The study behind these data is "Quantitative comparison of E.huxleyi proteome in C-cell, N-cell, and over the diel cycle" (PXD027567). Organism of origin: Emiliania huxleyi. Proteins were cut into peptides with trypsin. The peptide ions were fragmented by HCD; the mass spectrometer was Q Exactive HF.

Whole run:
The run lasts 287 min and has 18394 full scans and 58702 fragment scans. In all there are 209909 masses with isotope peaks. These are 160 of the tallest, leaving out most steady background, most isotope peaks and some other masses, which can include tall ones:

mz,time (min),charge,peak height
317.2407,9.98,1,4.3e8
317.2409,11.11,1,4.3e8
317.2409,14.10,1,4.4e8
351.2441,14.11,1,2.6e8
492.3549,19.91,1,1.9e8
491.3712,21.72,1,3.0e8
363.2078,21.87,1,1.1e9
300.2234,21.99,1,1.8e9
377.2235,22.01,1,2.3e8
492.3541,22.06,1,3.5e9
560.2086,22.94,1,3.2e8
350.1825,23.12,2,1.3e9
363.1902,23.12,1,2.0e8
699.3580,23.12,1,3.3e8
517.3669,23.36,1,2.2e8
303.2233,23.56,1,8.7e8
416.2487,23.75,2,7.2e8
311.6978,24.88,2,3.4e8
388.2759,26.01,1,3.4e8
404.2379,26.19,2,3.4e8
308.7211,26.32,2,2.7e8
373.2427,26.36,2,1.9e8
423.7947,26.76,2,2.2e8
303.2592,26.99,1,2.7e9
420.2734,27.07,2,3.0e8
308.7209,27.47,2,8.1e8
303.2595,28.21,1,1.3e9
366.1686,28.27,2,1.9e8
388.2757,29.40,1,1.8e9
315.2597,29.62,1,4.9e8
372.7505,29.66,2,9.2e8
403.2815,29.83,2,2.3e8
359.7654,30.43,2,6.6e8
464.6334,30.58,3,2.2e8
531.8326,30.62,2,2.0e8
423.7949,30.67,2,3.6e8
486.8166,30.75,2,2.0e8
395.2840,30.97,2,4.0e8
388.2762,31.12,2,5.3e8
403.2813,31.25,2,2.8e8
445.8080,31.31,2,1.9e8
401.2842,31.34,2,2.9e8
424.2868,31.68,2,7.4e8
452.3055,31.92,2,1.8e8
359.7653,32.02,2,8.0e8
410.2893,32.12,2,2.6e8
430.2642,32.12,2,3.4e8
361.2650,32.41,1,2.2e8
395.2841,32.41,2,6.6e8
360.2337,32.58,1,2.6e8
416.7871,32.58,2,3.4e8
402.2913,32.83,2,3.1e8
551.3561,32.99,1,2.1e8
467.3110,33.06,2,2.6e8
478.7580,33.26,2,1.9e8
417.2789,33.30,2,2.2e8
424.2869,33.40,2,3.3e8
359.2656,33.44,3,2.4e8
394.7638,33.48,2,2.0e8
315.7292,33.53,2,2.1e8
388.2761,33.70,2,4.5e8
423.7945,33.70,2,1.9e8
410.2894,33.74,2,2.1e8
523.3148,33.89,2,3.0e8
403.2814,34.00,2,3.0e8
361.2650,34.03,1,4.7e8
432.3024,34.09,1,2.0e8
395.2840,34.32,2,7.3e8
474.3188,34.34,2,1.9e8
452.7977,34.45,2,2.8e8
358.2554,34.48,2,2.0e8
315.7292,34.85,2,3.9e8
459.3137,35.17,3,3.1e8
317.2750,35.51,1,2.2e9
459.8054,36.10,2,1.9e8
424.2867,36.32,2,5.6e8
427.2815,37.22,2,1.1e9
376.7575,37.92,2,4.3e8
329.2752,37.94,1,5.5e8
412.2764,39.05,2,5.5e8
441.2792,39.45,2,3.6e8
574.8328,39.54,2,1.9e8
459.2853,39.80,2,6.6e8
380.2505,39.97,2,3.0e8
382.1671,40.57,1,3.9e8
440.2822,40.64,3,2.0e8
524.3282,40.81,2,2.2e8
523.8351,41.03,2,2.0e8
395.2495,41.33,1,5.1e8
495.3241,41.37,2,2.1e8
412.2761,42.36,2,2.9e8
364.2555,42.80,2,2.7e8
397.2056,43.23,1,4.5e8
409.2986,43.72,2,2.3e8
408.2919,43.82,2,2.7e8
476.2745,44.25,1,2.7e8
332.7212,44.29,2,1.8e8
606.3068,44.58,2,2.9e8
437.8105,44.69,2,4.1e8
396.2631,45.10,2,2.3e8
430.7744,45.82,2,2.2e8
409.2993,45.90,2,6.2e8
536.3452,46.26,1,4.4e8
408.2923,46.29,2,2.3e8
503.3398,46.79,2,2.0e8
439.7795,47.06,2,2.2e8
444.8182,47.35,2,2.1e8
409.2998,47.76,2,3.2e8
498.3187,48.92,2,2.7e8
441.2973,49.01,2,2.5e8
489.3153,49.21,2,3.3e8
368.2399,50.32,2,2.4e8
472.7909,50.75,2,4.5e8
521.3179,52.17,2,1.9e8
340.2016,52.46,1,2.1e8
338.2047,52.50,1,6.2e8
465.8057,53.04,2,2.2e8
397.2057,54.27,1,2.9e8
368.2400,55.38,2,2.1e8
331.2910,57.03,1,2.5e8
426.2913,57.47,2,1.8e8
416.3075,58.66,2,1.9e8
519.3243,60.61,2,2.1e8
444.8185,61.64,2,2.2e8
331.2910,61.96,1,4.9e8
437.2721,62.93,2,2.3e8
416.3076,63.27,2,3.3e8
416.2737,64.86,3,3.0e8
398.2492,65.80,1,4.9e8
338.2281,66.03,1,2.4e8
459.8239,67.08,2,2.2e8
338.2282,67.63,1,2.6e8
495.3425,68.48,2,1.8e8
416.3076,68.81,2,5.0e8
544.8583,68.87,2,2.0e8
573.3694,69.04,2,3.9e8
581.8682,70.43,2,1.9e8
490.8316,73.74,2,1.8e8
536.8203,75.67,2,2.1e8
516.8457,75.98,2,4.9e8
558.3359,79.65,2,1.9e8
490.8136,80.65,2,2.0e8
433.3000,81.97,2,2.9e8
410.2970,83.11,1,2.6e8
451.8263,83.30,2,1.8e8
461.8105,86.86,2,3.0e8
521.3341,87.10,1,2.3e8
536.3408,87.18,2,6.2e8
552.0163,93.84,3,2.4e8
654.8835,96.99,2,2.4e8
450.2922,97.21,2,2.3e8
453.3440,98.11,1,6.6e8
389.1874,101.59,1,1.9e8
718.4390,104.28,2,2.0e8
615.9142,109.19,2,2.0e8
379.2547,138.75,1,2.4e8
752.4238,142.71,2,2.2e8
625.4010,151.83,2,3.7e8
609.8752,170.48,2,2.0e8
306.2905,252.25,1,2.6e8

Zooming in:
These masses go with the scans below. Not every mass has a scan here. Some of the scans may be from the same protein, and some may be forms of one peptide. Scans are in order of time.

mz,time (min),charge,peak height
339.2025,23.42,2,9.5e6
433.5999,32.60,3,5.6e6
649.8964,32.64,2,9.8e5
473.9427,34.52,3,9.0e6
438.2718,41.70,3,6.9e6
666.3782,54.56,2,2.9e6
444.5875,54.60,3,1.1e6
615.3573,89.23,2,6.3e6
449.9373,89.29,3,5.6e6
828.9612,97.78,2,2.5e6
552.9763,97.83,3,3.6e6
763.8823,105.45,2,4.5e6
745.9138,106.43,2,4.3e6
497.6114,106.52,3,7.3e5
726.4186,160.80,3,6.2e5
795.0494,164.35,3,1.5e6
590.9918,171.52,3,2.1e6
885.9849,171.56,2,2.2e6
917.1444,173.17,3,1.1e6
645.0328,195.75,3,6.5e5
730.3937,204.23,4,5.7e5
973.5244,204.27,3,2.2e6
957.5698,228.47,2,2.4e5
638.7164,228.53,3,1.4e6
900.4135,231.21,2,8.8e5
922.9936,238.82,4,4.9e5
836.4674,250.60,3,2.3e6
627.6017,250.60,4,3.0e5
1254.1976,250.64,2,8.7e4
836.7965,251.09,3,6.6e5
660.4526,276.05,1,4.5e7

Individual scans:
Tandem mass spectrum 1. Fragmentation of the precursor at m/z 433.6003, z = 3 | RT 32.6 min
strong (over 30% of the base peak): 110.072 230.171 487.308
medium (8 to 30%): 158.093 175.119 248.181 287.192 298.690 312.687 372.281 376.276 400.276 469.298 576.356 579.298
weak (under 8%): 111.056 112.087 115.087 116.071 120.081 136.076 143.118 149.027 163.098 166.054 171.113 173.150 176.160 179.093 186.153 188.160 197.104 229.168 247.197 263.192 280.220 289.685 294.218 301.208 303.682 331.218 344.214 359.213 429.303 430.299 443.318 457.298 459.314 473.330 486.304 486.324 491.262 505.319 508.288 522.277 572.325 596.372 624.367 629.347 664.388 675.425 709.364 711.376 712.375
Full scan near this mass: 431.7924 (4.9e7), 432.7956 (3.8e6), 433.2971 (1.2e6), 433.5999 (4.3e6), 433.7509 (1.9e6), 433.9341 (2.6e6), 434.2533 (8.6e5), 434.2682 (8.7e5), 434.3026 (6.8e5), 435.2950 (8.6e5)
Interpretation: [TMT6plex]-GISHVAEK[TMT6plex] (near certain)
Explained peaks:
230.171 → intact tag
110.072 → imm. H
487.308 → b3
376.276 → y1
576.356 → y3
400.276 → b2
469.298 → b3-H2O
287.192 → b1
372.281 → a2
312.687 → b4++
505.319 → y2
459.314 → a3
624.367 → b4
596.372 → a4
303.682 → b4-H2O++
143.118 → internal-VA-CO
675.425 → y4
171.113 → internal-VA

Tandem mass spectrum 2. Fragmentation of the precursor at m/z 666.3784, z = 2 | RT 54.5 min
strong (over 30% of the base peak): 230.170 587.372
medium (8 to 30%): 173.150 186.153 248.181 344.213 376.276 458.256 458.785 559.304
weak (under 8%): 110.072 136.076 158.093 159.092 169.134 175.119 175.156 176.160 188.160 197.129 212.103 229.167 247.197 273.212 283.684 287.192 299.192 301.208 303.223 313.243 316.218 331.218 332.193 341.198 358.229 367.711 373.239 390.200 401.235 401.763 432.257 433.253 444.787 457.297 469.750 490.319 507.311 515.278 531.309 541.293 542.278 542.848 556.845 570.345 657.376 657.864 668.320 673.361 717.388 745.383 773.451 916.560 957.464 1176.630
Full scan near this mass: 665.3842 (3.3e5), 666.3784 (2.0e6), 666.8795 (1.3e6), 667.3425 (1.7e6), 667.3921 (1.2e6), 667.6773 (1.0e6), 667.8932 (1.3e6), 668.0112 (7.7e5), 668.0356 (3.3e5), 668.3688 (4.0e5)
Interpretation: [TMT6plex]-NGGTWPNK[TMT6plex] (near certain)
Explained peaks:
230.170 → intact tag
587.372 → y3
376.276 → y1
559.304 → b4
344.213 → b1
458.256 → b3
717.388 → a5
531.309 → a4
316.218 → a1
745.383 → b5
401.235 → b2
541.293 → b4-H2O
490.319 → y2
159.092 → imm. W
773.451 → y4
657.864 → precursor-NH3++
657.376 → precursor-H2O++
542.278 → b4-NH3
570.345 → y3-NH3
373.239 → a2

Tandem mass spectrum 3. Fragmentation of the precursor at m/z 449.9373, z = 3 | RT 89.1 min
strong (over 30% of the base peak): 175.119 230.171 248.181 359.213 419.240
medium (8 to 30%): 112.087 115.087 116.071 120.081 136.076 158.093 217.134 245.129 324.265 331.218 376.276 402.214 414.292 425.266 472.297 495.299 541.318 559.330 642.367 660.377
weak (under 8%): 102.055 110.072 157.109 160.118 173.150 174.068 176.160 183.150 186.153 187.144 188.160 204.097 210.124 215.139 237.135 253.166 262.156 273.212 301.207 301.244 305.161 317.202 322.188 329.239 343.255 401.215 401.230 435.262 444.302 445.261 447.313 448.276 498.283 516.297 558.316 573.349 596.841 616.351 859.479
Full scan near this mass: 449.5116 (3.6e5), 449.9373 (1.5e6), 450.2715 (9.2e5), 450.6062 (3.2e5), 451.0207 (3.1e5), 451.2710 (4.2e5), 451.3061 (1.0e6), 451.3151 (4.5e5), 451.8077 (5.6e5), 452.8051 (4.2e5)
Interpretation: [TMT6plex]-ELSTIRPFR (near certain)
Explained peaks:
230.171 → intact tag
175.119 → y1
419.240 → y3
359.213 → b1
472.297 → b2
559.330 → b3
402.214 → y3-NH3
112.087 → imm. R-NH3
158.093 → y1-NH3
541.318 → b3-H2O
120.081 → imm. F
660.377 → b4
331.218 → a1
495.299 → y8++
642.367 → b4-H2O
558.316 → y4-NH3
102.055 → imm. E
401.230 → y3-H2O
157.109 → y1-H2O
322.188 → y2
444.302 → a2
210.124 → y3++
305.161 → y2-NH3
859.479 → y7-NH3

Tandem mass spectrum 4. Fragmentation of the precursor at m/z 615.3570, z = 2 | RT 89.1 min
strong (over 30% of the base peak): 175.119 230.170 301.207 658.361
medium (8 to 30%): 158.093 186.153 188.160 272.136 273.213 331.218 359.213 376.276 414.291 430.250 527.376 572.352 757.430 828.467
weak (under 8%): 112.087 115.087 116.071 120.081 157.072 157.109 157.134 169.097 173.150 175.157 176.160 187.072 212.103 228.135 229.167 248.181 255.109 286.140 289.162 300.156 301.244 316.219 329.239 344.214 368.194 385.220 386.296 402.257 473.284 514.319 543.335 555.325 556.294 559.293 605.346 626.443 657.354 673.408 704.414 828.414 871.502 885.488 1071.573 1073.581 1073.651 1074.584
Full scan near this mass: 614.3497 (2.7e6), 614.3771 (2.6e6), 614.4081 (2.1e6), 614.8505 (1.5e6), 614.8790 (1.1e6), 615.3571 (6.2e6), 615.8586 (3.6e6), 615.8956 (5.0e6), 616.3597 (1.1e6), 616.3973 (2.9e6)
Interpretation: [TMT6plex]-EAIDVAINR (near certain)
Explained peaks:
230.170 → intact tag
658.361 → b4
175.119 → y1
572.352 → y5
430.250 → b2
359.213 → b1
158.093 → y1-NH3
272.136 → y2-NH3
828.467 → b6
331.218 → a1
757.430 → b5
543.335 → b3
871.502 → y8
112.087 → imm. R-NH3
402.257 → a2
300.156 → internal-AID
385.220 → y3-NH3
157.109 → y1-H2O
555.325 → y5-NH3
473.284 → y4
289.162 → y2
286.140 → internal-DVA

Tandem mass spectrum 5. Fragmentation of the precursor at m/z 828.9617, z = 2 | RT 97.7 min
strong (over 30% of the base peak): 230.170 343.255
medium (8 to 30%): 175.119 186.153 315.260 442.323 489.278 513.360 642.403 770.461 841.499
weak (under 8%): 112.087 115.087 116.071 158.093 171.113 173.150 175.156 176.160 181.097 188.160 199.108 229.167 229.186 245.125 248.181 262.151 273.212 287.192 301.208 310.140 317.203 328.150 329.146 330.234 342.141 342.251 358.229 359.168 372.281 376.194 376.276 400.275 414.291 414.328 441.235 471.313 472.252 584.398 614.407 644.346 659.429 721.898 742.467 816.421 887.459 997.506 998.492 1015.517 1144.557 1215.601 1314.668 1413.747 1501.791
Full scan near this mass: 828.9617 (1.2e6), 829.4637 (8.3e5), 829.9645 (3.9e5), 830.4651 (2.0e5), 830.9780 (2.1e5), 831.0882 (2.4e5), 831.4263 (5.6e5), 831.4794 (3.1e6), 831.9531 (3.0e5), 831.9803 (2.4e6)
Interpretation: [TMT6plex]-LVAEQAPTELNSR (near certain)
Explained peaks:
230.170 → intact tag
343.255 → b1
315.260 → a1
442.323 → b2
175.119 → y1
513.360 → b3
642.403 → b4
841.499 → b6
770.461 → b5
489.278 → y4
414.328 → a2
816.421 → y7
158.093 → y1-NH3
310.140 → internal-PTE-H2O
181.097 → internal-PT-H2O
887.459 → y8
328.150 → internal-PTE
1015.517 → y9
199.108 → internal-PT
171.113 → internal-VA
262.151 → y2
359.168 → y3-NH3
1215.601 → y11
614.407 → a4
441.235 → internal-PTEL
1144.557 → y10
112.087 → imm. R-NH3
998.492 → y9-NH3
1314.668 → y12
472.252 → y4-NH3
742.467 → a5
997.506 → y9-H2O
245.125 → y2-NH3
376.194 → y3
329.146 → internal-AEQ

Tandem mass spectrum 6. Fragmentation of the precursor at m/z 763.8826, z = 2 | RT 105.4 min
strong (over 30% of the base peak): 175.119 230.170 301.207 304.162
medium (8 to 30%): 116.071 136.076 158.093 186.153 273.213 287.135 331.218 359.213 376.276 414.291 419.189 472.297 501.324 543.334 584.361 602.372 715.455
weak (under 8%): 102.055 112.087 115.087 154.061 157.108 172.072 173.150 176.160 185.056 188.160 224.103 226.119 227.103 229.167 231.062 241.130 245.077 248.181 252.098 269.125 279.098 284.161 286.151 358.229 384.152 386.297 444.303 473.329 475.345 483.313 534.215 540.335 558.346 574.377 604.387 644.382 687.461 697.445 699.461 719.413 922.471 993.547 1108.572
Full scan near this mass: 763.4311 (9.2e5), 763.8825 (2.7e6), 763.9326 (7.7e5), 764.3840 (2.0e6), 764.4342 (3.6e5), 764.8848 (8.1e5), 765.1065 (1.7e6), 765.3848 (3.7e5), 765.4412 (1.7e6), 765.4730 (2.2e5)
Interpretation: [TMT6plex]-ALSTLYDDDER (near certain)
Explained peaks:
304.162 → y2
230.170 → intact tag
175.119 → y1
301.207 → b1
273.213 → a1
414.291 → b2
602.372 → b4
136.076 → imm. Y
287.135 → y2-NH3
584.361 → b4-H2O
501.324 → b3
419.189 → y3
158.093 → y1-NH3
715.455 → b5
534.215 → y4
386.297 → a2
286.151 → y2-H2O
112.087 → imm. R-NH3
993.547 → b7
574.377 → a4
245.077 → internal-DE
157.108 → y1-H2O
687.461 → a5
697.445 → b5-H2O
279.098 → internal-YD
231.062 → internal-DD
483.313 → b3-H2O
1108.572 → b8
102.055 → imm. E
473.329 → a3

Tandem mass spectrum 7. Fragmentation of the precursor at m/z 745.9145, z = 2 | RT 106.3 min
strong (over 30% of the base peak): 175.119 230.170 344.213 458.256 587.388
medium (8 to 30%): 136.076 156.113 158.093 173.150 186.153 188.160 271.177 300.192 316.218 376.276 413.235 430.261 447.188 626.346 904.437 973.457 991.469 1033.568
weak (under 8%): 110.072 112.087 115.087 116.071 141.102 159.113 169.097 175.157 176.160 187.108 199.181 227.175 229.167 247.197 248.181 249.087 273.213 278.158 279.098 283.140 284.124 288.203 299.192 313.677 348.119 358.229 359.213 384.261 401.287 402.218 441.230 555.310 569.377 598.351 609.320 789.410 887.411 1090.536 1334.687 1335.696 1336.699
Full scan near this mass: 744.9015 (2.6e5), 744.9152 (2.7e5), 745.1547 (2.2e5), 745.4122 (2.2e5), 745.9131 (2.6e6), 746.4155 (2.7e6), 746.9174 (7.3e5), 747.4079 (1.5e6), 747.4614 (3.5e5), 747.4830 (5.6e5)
Interpretation: [TMT6plex]-NNPAYDSVILR (near certain)
Explained peaks:
230.170 → intact tag
587.388 → y5
175.119 → y1
344.213 → b1
458.256 → b2
626.346 → b4
430.261 → a2
316.218 → a1
136.076 → imm. Y
904.437 → b6
158.093 → y1-NH3
1033.568 → y9
271.177 → y2-NH3
447.188 → internal-PAYD
991.469 → b7
300.192 → internal-SVI
973.457 → b7-H2O
288.203 → y2
279.098 → internal-YD
187.108 → internal-SV
227.175 → internal-IL
384.261 → y3-NH3
199.181 → internal-IL-CO
598.351 → a4
555.310 → b3
112.087 → imm. R-NH3
1090.536 → b8
441.230 → b2-NH3
789.410 → b5
609.320 → b4-NH3
887.411 → b6-NH3
141.102 → internal-PA-CO
159.113 → internal-SV-CO
569.377 → y5-H2O
169.097 → internal-PA
283.140 → internal-NPA
401.287 → y3

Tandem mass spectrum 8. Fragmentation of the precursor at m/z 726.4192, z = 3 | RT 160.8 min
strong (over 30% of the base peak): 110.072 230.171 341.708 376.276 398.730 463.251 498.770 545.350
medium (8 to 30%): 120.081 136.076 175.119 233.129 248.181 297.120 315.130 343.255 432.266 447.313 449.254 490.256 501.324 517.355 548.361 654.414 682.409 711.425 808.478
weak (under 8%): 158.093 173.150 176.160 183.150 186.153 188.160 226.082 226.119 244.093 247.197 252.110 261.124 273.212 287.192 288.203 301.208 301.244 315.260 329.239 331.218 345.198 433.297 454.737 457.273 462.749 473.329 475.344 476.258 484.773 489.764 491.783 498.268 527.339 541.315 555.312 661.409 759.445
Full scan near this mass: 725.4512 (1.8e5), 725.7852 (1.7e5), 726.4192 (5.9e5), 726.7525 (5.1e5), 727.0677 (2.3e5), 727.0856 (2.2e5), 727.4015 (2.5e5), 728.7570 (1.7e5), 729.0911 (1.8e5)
Interpretation: [TMT6plex]-TTLHNEAIFLPYTAK[TMT6plex] (near certain)
Explained peaks:
498.770 → b7++
230.171 → intact tag
463.251 → b6++
376.276 → y1
398.730 → b5++
545.350 → b3
341.708 → b4++
110.072 → imm. H
447.313 → y2
682.409 → b4
297.120 → internal-NEA-H2O
548.361 → y3
808.478 → y5
432.266 → b2
233.129 → internal-PY-CO
136.076 → imm. Y
490.256 → b7-NH3++
120.081 → imm. F
315.130 → internal-NEA
711.425 → y4
654.414 → a4
517.355 → a3
244.093 → internal-NE
252.110 → internal-HN
454.737 → b6-NH3++
331.218 → b1
555.312 → b8++
226.082 → internal-NE-H2O
261.124 → internal-PY
489.764 → b7-H2O++
527.339 → b3-H2O

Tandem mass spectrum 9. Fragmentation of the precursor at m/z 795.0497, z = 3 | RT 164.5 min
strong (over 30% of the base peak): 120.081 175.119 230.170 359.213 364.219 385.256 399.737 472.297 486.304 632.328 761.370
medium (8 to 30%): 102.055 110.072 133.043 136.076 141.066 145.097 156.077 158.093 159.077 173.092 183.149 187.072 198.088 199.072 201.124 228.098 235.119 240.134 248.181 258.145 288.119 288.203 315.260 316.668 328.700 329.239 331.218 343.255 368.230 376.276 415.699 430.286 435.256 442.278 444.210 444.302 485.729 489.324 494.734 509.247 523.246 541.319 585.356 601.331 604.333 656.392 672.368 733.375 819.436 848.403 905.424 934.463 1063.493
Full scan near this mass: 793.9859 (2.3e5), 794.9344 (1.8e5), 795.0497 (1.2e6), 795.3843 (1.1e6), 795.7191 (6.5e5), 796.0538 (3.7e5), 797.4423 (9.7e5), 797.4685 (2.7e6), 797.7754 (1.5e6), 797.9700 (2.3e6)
Interpretation: [TMT6plex]-ELC[Carbamidomethyl]ESGTGVTADDFADTPLR (near certain)
Explained peaks:
230.170 → intact tag
175.119 → y1
486.304 → y4
472.297 → b2
385.256 → y3
632.328 → b3
761.370 → b4
359.213 → b1
120.081 → imm. F
145.097 → internal-TA-CO
288.203 → y2
141.066 → internal-GT-H2O
848.403 → b5
173.092 → internal-TA
159.077 → internal-GT
331.218 → a1
368.230 → y3-NH3
1063.493 → b8
672.368 → y6
158.093 → y1-NH3
905.424 → b6
601.331 → y5
604.333 → a3
201.124 → internal-VT
819.436 → y7
240.134 → internal-TGV-H2O
258.145 → internal-TGV
102.055 → imm. E
733.375 → a4
444.302 → a2
934.463 → y8
187.072 → internal-AD
288.119 → internal-TAD
133.043 → imm. C(cam)

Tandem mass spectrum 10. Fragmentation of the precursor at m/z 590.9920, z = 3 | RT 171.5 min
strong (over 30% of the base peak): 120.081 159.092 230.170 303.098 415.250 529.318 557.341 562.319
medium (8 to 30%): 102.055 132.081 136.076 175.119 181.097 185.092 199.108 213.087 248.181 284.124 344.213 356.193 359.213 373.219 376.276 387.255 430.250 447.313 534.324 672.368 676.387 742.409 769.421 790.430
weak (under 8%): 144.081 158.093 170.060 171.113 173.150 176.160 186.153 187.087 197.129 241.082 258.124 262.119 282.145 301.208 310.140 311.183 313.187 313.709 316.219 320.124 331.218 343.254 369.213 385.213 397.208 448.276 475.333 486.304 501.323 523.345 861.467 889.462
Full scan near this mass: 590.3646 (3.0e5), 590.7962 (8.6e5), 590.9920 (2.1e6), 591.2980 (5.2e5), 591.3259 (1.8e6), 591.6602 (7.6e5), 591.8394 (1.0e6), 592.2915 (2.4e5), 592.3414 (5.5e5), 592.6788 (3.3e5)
Interpretation: [TMT6plex]-NAFPTELPDALPTR (near certain)
Explained peaks:
562.319 → b3
120.081 → imm. F
415.250 → b2
230.170 → intact tag
557.341 → y5
175.119 → y1
284.124 → internal-PDA
373.219 → y3
344.213 → b1
672.368 → y6
356.193 → y3-NH3
534.324 → a3
769.421 → y7
102.055 → imm. E
387.255 → a2
742.409 → b5-H2O
861.467 → a6
889.462 → b6
486.304 → y4
158.093 → y1-NH3
385.213 → y7++
316.219 → a1
397.208 → internal-LPDA

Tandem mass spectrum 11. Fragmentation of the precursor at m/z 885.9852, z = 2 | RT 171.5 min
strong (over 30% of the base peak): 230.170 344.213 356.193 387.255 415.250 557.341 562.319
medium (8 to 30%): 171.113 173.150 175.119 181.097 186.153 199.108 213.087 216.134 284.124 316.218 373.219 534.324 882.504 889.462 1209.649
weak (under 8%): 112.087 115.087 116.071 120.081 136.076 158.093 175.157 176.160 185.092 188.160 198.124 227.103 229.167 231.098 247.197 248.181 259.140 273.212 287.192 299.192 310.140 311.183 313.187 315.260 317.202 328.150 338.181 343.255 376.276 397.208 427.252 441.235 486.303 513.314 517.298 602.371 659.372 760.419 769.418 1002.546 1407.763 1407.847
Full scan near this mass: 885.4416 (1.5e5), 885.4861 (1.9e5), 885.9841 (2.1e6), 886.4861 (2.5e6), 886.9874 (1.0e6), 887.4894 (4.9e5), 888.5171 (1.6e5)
Same neutral mass as scan 10, at another charge and at about the same time. The peaks in common include that scan's b2, b3, b6, y1, y3, y4, y5 and y7.
Interpretation: [TMT6plex]-NAFPTELPDALPTR (near certain)
Explained peaks:
344.213 → b1
415.250 → b2
557.341 → y5
230.170 → intact tag
387.255 → a2
562.319 → b3
356.193 → y3-NH3
175.119 → y1
316.218 → a1
534.324 → a3
373.219 → y3
284.124 → internal-PDA
199.108 → internal-PT
213.087 → internal-PD
889.462 → b6
181.097 → internal-PT-H2O
171.113 → internal-PT-CO
882.504 → y8
1209.649 → y11
328.150 → internal-PTE
158.093 → y1-NH3
769.418 → y7
259.140 → y2-NH3
1002.546 → b7
120.081 → imm. F
397.208 → internal-LPDA
310.140 → internal-PTE-H2O
112.087 → imm. R-NH3
441.235 → internal-PTEL
185.092 → internal-PD-CO
486.303 → y4
760.419 → b5
659.372 → b4
231.098 → internal-TE

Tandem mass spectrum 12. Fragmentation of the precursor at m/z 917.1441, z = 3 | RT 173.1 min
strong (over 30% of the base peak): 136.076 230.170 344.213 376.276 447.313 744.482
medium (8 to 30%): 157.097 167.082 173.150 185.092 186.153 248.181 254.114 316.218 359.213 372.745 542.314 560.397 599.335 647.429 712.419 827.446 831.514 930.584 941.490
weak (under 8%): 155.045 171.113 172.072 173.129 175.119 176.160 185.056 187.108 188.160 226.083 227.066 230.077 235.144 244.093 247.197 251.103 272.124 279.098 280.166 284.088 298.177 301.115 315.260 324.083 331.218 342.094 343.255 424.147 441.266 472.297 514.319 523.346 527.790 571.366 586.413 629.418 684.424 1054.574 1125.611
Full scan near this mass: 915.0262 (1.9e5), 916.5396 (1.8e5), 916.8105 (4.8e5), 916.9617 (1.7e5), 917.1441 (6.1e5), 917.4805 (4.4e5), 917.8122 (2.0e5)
Interpretation: [TMT6plex]-NPTGLDNIAGNEDDYVSPSLAK[TMT6plex] selected as M+1 (near certain)
Explained peaks:
230.170 → intact tag
376.276 → y1
447.313 → y2
344.213 → b1
744.482 → y5
136.076 → imm. Y
831.514 → y6
941.490 → b7
647.429 → y4
560.397 → y3
185.092 → internal-SP
157.097 → internal-SP-CO
599.335 → b4
827.446 → b6
167.082 → internal-SP-H2O
254.114 → internal-SPS-H2O
542.314 → b3
712.419 → b5
372.745 → y5++
930.584 → y7
316.218 → a1
280.166 → internal-PSL-H2O
226.083 → internal-NE-H2O
1054.574 → b8
244.093 → internal-NE
172.072 → internal-GN
514.319 → a3
251.103 → internal-DY-CO
230.077 → internal-DN
1125.611 → b9
272.124 → internal-SPS
187.108 → internal-VS
301.115 → internal-GNE
279.098 → internal-DY
684.424 → a5
298.177 → internal-PSL
171.113 → internal-GL
441.266 → b2
629.418 → y4-H2O

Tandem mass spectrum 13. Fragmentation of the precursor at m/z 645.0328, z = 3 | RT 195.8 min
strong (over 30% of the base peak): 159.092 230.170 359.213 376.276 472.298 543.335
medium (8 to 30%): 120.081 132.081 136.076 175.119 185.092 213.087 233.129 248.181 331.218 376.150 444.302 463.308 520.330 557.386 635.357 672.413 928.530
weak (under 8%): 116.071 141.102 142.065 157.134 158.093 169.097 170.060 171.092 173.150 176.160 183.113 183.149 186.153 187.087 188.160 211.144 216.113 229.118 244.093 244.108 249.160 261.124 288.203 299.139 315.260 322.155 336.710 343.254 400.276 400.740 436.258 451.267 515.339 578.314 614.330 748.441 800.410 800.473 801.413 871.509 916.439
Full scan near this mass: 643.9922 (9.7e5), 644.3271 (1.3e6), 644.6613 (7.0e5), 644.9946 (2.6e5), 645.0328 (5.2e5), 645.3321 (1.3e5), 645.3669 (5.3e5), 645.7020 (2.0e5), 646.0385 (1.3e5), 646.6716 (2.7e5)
Interpretation: [TMT6plex]-TLLDQAGWALDGSK[TMT6plex] (near certain)
Explained peaks:
159.092 → imm. W
230.170 → intact tag
376.276 → y1
520.330 → y3
444.302 → b2
928.530 → b7
331.218 → b1
557.386 → b3
635.357 → y4
672.413 → b4
463.308 → y2
800.473 → b5
871.509 → b6
748.441 → y5

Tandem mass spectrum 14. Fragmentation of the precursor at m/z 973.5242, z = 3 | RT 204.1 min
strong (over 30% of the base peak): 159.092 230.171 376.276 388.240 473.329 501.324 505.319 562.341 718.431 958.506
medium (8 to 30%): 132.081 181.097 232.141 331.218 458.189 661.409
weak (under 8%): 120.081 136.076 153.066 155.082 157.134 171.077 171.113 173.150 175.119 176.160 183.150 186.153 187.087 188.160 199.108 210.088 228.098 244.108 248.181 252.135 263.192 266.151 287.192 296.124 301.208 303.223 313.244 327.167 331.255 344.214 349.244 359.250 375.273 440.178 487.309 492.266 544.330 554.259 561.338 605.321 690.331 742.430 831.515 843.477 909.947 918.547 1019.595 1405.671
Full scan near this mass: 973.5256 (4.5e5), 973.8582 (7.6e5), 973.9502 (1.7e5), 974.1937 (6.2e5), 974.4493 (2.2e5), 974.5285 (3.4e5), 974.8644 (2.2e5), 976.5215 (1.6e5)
Interpretation: [TMT6plex]-TGIPGSTDPTAGSTGWALTSLGVGEK[TMT6plex] (near certain)
Explained peaks:
562.341 → y3
501.324 → b3
376.276 → y1
230.171 → intact tag
718.431 → y5
473.329 → a3
958.506 → b8
388.240 → b2
159.092 → imm. W
505.319 → y2
661.409 → y4
181.097 → internal-PT-H2O
331.218 → b1
458.189 → internal-PGSTD
831.515 → y6
171.113 → internal-GI
244.108 → internal-GW
918.547 → y7
155.082 → internal-PG
487.309 → y2-H2O
1019.595 → y8
359.250 → y1-NH3
742.430 → b6
303.223 → a1
843.477 → b7
544.330 → y3-H2O
199.108 → internal-PT
327.167 → internal-PTAG

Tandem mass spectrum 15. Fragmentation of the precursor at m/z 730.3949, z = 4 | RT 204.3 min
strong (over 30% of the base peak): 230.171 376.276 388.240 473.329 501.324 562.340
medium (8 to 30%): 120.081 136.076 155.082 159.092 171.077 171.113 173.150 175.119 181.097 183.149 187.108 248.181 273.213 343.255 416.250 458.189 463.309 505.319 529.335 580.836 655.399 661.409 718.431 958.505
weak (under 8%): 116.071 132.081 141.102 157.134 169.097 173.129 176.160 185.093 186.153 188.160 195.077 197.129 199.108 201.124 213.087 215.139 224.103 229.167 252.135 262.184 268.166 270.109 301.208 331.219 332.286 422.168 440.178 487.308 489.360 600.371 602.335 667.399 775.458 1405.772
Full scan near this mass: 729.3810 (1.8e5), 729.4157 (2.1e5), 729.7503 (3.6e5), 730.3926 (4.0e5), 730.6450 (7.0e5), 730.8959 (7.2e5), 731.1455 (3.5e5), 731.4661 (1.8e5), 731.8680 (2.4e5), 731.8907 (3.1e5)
Same neutral mass as scan 14, in a different charge state and at about the same time. Recurring here: that scan's b2, b3, b8, y1, y2, y3, y4 and y5.
Interpretation: [TMT6plex]-TGIPGSTDPTAGSTGWALTSLGVGEK[TMT6plex] (very likely)
Explained peaks:
230.171 → intact tag
501.324 → b3
376.276 → y1
562.340 → y3
388.240 → b2
473.329 → a3
958.505 → b8
505.319 → y2
718.431 → y5
181.097 → internal-PT-H2O
458.189 → internal-PGSTD
155.082 → internal-PG
159.092 → imm. W
655.399 → b5
171.113 → internal-GI
661.409 → y4
199.108 → internal-PT
173.129 → internal-SL-CO
331.219 → b1
268.166 → internal-GIP
201.124 → internal-SL
197.129 → internal-LT-H2O
213.087 → internal-DP
215.139 → internal-LT
487.308 → y2-H2O
185.093 → internal-DP-CO

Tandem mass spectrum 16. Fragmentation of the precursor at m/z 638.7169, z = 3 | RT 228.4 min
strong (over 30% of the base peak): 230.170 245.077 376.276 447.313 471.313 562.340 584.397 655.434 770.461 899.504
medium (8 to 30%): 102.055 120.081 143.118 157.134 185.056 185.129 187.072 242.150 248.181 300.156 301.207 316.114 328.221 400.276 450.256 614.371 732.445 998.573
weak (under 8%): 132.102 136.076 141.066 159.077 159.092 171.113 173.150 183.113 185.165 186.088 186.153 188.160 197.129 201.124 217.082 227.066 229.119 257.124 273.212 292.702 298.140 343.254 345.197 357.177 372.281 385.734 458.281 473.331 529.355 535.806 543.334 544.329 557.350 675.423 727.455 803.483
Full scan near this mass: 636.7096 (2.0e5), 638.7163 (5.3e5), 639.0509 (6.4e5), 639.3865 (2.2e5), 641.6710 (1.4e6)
Interpretation: [TMT6plex]-AVAIADEVIAGLDAK[TMT6plex] (near certain)
Explained peaks:
447.313 → y2
376.276 → y1
899.504 → b7
584.397 → b4
230.170 → intact tag
471.313 → b3
562.340 → y3
245.077 → internal-DE
770.461 → b6
655.434 → b5
187.072 → internal-AD
732.445 → y5
998.573 → b8
400.276 → b2
102.055 → imm. E
316.114 → internal-ADE
301.207 → b1
185.129 → internal-AI
157.134 → internal-AI-CO
242.150 → internal-IAG
300.156 → internal-IAD
143.118 → internal-VA-CO
803.483 → y6
675.423 → y4
229.119 → internal-EV
273.212 → a1
159.077 → internal-AD-CO
201.124 → internal-EV-CO
171.113 → internal-VA
372.281 → a2
357.177 → internal-AGLD
227.066 → internal-DE-H2O
544.329 → y3-H2O
217.082 → internal-DE-CO

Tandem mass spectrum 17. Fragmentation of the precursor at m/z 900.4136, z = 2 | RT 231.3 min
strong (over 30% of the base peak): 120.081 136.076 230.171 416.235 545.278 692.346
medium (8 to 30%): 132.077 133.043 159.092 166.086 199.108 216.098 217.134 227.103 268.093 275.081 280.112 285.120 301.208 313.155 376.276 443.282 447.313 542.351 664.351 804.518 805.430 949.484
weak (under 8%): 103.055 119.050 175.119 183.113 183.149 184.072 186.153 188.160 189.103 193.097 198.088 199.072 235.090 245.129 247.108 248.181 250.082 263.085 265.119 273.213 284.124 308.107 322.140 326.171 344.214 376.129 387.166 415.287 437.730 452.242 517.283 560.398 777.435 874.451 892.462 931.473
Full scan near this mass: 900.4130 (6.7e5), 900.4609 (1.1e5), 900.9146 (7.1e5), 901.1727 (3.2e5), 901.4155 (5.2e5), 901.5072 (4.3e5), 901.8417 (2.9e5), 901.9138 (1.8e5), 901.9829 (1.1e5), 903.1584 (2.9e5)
Interpretation: [TMT6plex]-ADEFLSGYTNC[Carbamidomethyl]FF (near certain)
Explained peaks:
120.081 → imm. F
136.076 → imm. Y
230.171 → intact tag
416.235 → b2
545.278 → b3
692.346 → b4
280.112 → internal-C[Carbamidomethyl]F-CO
949.484 → b7
805.430 → b5
133.043 → imm. C(cam)
664.351 → a4
216.098 → internal-TN
166.086 → y1
275.081 → internal-NC[Carbamidomethyl]
313.155 → y2
301.208 → b1
931.473 → b7-H2O
892.462 → b6
517.283 → a3
198.088 → internal-TN-H2O
874.451 → b6-H2O
273.213 → a1
777.435 → a5
265.119 → internal-YT
376.129 → internal-TNC[Carbamidomethyl]
308.107 → internal-C[Carbamidomethyl]F
247.108 → internal-YT-H2O
322.140 → internal-GYT

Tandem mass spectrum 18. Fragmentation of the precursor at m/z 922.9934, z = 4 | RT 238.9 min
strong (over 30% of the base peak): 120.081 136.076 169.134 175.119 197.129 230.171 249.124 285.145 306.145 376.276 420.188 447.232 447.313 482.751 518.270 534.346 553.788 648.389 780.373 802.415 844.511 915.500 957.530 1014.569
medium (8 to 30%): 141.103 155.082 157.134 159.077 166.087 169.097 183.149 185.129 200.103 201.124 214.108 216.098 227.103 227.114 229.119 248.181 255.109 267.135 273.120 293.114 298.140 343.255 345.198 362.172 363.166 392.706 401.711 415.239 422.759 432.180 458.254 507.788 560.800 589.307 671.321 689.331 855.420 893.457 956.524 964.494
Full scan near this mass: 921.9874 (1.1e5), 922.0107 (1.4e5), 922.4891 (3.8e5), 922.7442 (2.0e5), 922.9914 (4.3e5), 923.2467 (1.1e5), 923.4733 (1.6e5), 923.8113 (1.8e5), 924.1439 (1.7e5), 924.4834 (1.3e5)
Interpretation: [TMT6plex]-YGGSGELAAAAIAGTVDVGFHLAADDIAPVNSAK[TMT6plex] selected as M+2 (toss-up)
Explained peaks:
230.171 → intact tag
376.276 → y1
120.081 → imm. F
136.076 → imm. Y
447.313 → y2
780.373 → b6
648.389 → y4
534.346 → y3
844.511 → y6
273.120 → internal-NSA
893.457 → b7
422.759 → y6++
964.494 → b8
255.109 → internal-NSA-H2O

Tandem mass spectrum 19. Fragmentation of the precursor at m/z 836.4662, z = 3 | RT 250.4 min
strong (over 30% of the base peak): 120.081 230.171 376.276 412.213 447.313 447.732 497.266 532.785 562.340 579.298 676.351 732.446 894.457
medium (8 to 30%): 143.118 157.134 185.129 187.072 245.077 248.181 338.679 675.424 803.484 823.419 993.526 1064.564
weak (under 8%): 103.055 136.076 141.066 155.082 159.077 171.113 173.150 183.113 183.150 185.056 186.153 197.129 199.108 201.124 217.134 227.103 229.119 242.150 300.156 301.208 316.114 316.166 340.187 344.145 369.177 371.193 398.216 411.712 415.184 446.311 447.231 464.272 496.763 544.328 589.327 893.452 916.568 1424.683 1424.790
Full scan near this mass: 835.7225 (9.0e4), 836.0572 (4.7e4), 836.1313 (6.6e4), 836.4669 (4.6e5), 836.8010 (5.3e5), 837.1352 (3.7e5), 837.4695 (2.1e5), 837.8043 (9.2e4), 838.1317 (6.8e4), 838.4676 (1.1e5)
Relative to scan 16, the neutral mass is about 593.25 Da heavier. Shared peaks include that scan's b1, y1, y2, y3, y4, y5 and y6. Moved by the same mass: that scan's b2 to 993.526 (b7 here), b3 to 1064.564 (b8 here).
Interpretation: [TMT6plex]-AYDPFAVAIADEVIAGLDAK[TMT6plex] (near certain)
Explained peaks:
447.313 → y2
894.457 → b6
120.081 → imm. F
376.276 → y1
579.298 → b3
230.171 → intact tag
562.340 → y3
732.446 → y5
676.351 → b4
1064.564 → b8
157.134 → internal-AI-CO
823.419 → b5
185.129 → internal-AI
245.077 → internal-DE
993.526 → b7
803.484 → y6
143.118 → internal-AV-CO
187.072 → internal-AD
675.424 → y4
316.114 → internal-ADE
171.113 → internal-AV
300.156 → internal-IAD
242.150 → internal-AVA
159.077 → internal-AD-CO
464.272 → b2
229.119 → internal-EV
136.076 → imm. Y
344.145 → internal-DEV
371.193 → internal-AIAD
916.568 → y7
544.328 → y3-H2O
301.208 → b1
201.124 → internal-EV-CO
415.184 → internal-ADEV
316.166 → internal-PFA

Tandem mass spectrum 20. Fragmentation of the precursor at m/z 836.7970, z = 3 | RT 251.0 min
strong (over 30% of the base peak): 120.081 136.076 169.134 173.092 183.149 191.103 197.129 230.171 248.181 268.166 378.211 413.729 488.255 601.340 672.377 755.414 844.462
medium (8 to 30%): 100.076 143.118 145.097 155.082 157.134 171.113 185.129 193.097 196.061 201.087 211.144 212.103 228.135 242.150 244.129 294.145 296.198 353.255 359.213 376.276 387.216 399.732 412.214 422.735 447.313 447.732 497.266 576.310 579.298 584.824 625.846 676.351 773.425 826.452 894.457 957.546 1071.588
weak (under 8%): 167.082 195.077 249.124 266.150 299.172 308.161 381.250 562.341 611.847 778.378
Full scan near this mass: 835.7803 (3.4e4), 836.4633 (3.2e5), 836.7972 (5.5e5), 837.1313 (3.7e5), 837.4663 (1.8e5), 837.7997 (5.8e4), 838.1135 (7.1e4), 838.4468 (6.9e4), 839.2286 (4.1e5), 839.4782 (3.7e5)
Interpretation: [TMT6plex]-AYDPFAVAIADEVIAGLDAK[TMT6plex] selected as M+1 (toss-up)
Explained peaks:
120.081 → imm. F
230.171 → intact tag
136.076 → imm. Y
376.276 → y1
447.313 → y2
894.457 → b6
579.298 → b3
676.351 → b4
562.341 → y3

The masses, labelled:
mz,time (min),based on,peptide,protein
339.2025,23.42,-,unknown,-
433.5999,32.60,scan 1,[TMT6plex]-GISHVAEK[TMT6plex],Solute-binding protein family 5 domain-containing protein (R1D594)
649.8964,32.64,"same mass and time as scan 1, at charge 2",[TMT6plex]-GISHVAEK[TMT6plex],Solute-binding protein family 5 domain-containing protein (R1D594)
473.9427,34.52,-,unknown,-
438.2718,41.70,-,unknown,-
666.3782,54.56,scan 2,[TMT6plex]-NGGTWPNK[TMT6plex],Solute-binding protein family 5 domain-containing protein (R1D594)
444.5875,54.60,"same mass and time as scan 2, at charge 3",[TMT6plex]-NGGTWPNK[TMT6plex],Solute-binding protein family 5 domain-containing protein (R1D594)
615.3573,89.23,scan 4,[TMT6plex]-EAIDVAINR,Solute-binding protein family 5 domain-containing protein (R1D594)
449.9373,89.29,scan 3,[TMT6plex]-ELSTIRPFR,Solute-binding protein family 5 domain-containing protein (R1D594)
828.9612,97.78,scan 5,[TMT6plex]-LVAEQAPTELNSR,Solute-binding protein family 5 domain-containing protein (R1D594)
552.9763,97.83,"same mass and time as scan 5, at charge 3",[TMT6plex]-LVAEQAPTELNSR,Solute-binding protein family 5 domain-containing protein (R1D594)
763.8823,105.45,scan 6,[TMT6plex]-ALSTLYDDDER,Solute-binding protein family 5 domain-containing protein (R1D594)
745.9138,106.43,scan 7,[TMT6plex]-NNPAYDSVILR,Solute-binding protein family 5 domain-containing protein (R1D594)
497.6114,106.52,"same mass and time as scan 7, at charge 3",[TMT6plex]-NNPAYDSVILR,Solute-binding protein family 5 domain-containing protein (R1D594)
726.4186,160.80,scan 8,[TMT6plex]-TTLHNEAIFLPYTAK[TMT6plex],Solute-binding protein family 5 domain-containing protein (R1D594)
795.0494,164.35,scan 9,[TMT6plex]-ELC[Carbamidomethyl]ESGTGVTADDFADTPLR,Solute-binding protein family 5 domain-containing protein (R1D594)
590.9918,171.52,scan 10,[TMT6plex]-NAFPTELPDALPTR,Solute-binding protein family 5 domain-containing protein (R1D594)
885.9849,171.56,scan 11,[TMT6plex]-NAFPTELPDALPTR,Solute-binding protein family 5 domain-containing protein (R1D594)
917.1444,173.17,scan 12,[TMT6plex]-NPTGLDNIAGNEDDYVSPSLAK[TMT6plex] selected as M+1,Solute-binding protein family 5 domain-containing protein (R1D594)
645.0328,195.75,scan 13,[TMT6plex]-TLLDQAGWALDGSK[TMT6plex],Solute-binding protein family 5 domain-containing protein (R1D594)
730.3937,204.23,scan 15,[TMT6plex]-TGIPGSTDPTAGSTGWALTSLGVGEK[TMT6plex],Solute-binding protein family 5 domain-containing protein (R1D594)
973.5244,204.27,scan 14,[TMT6plex]-TGIPGSTDPTAGSTGWALTSLGVGEK[TMT6plex],Solute-binding protein family 5 domain-containing protein (R1D594)
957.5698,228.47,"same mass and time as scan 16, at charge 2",[TMT6plex]-AVAIADEVIAGLDAK[TMT6plex],Solute-binding protein family 5 domain-containing protein (R1D594)
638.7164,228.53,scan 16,[TMT6plex]-AVAIADEVIAGLDAK[TMT6plex],Solute-binding protein family 5 domain-containing protein (R1D594)
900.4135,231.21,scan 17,[TMT6plex]-ADEFLSGYTNC[Carbamidomethyl]FF,Solute-binding protein family 5 domain-containing protein (R1D594)
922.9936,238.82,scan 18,[TMT6plex]-YGGSGELAAAAIAGTVDVGFHLAADDIAPVNSAK[TMT6plex] selected as M+2 (uncertain),"Solute-binding protein family 5 domain-containing protein (R1D594), if the peptide is right"
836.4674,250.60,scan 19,[TMT6plex]-AYDPFAVAIADEVIAGLDAK[TMT6plex],Solute-binding protein family 5 domain-containing protein (R1D594)
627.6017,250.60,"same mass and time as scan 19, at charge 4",[TMT6plex]-AYDPFAVAIADEVIAGLDAK[TMT6plex],Solute-binding protein family 5 domain-containing protein (R1D594)
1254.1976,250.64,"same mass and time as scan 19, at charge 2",[TMT6plex]-AYDPFAVAIADEVIAGLDAK[TMT6plex],Solute-binding protein family 5 domain-containing protein (R1D594)
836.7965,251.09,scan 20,[TMT6plex]-AYDPFAVAIADEVIAGLDAK[TMT6plex] selected as M+1 (only a guess),"Solute-binding protein family 5 domain-containing protein (R1D594), if the peptide is right"
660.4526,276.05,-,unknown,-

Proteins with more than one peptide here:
- Scans 1, 2, 3, 4, 5, 6, 7, 8, 9, 10, 11, 12, 13, 14, 15, 16, 17 and 19: 16 peptides of Solute-binding protein family 5 domain-containing protein (EMIHUDRAFT_113427, R1D594). These scans cover residues 63-84, 179-187, 201-208, 213-220, 232-257, 473-495, 520-533, 698-710, 757-767, 807-819, 881-900, 905-924, 1025-1035 and 1044-1058 of its 1160 residues. Scans 18 and 20 may belong here too.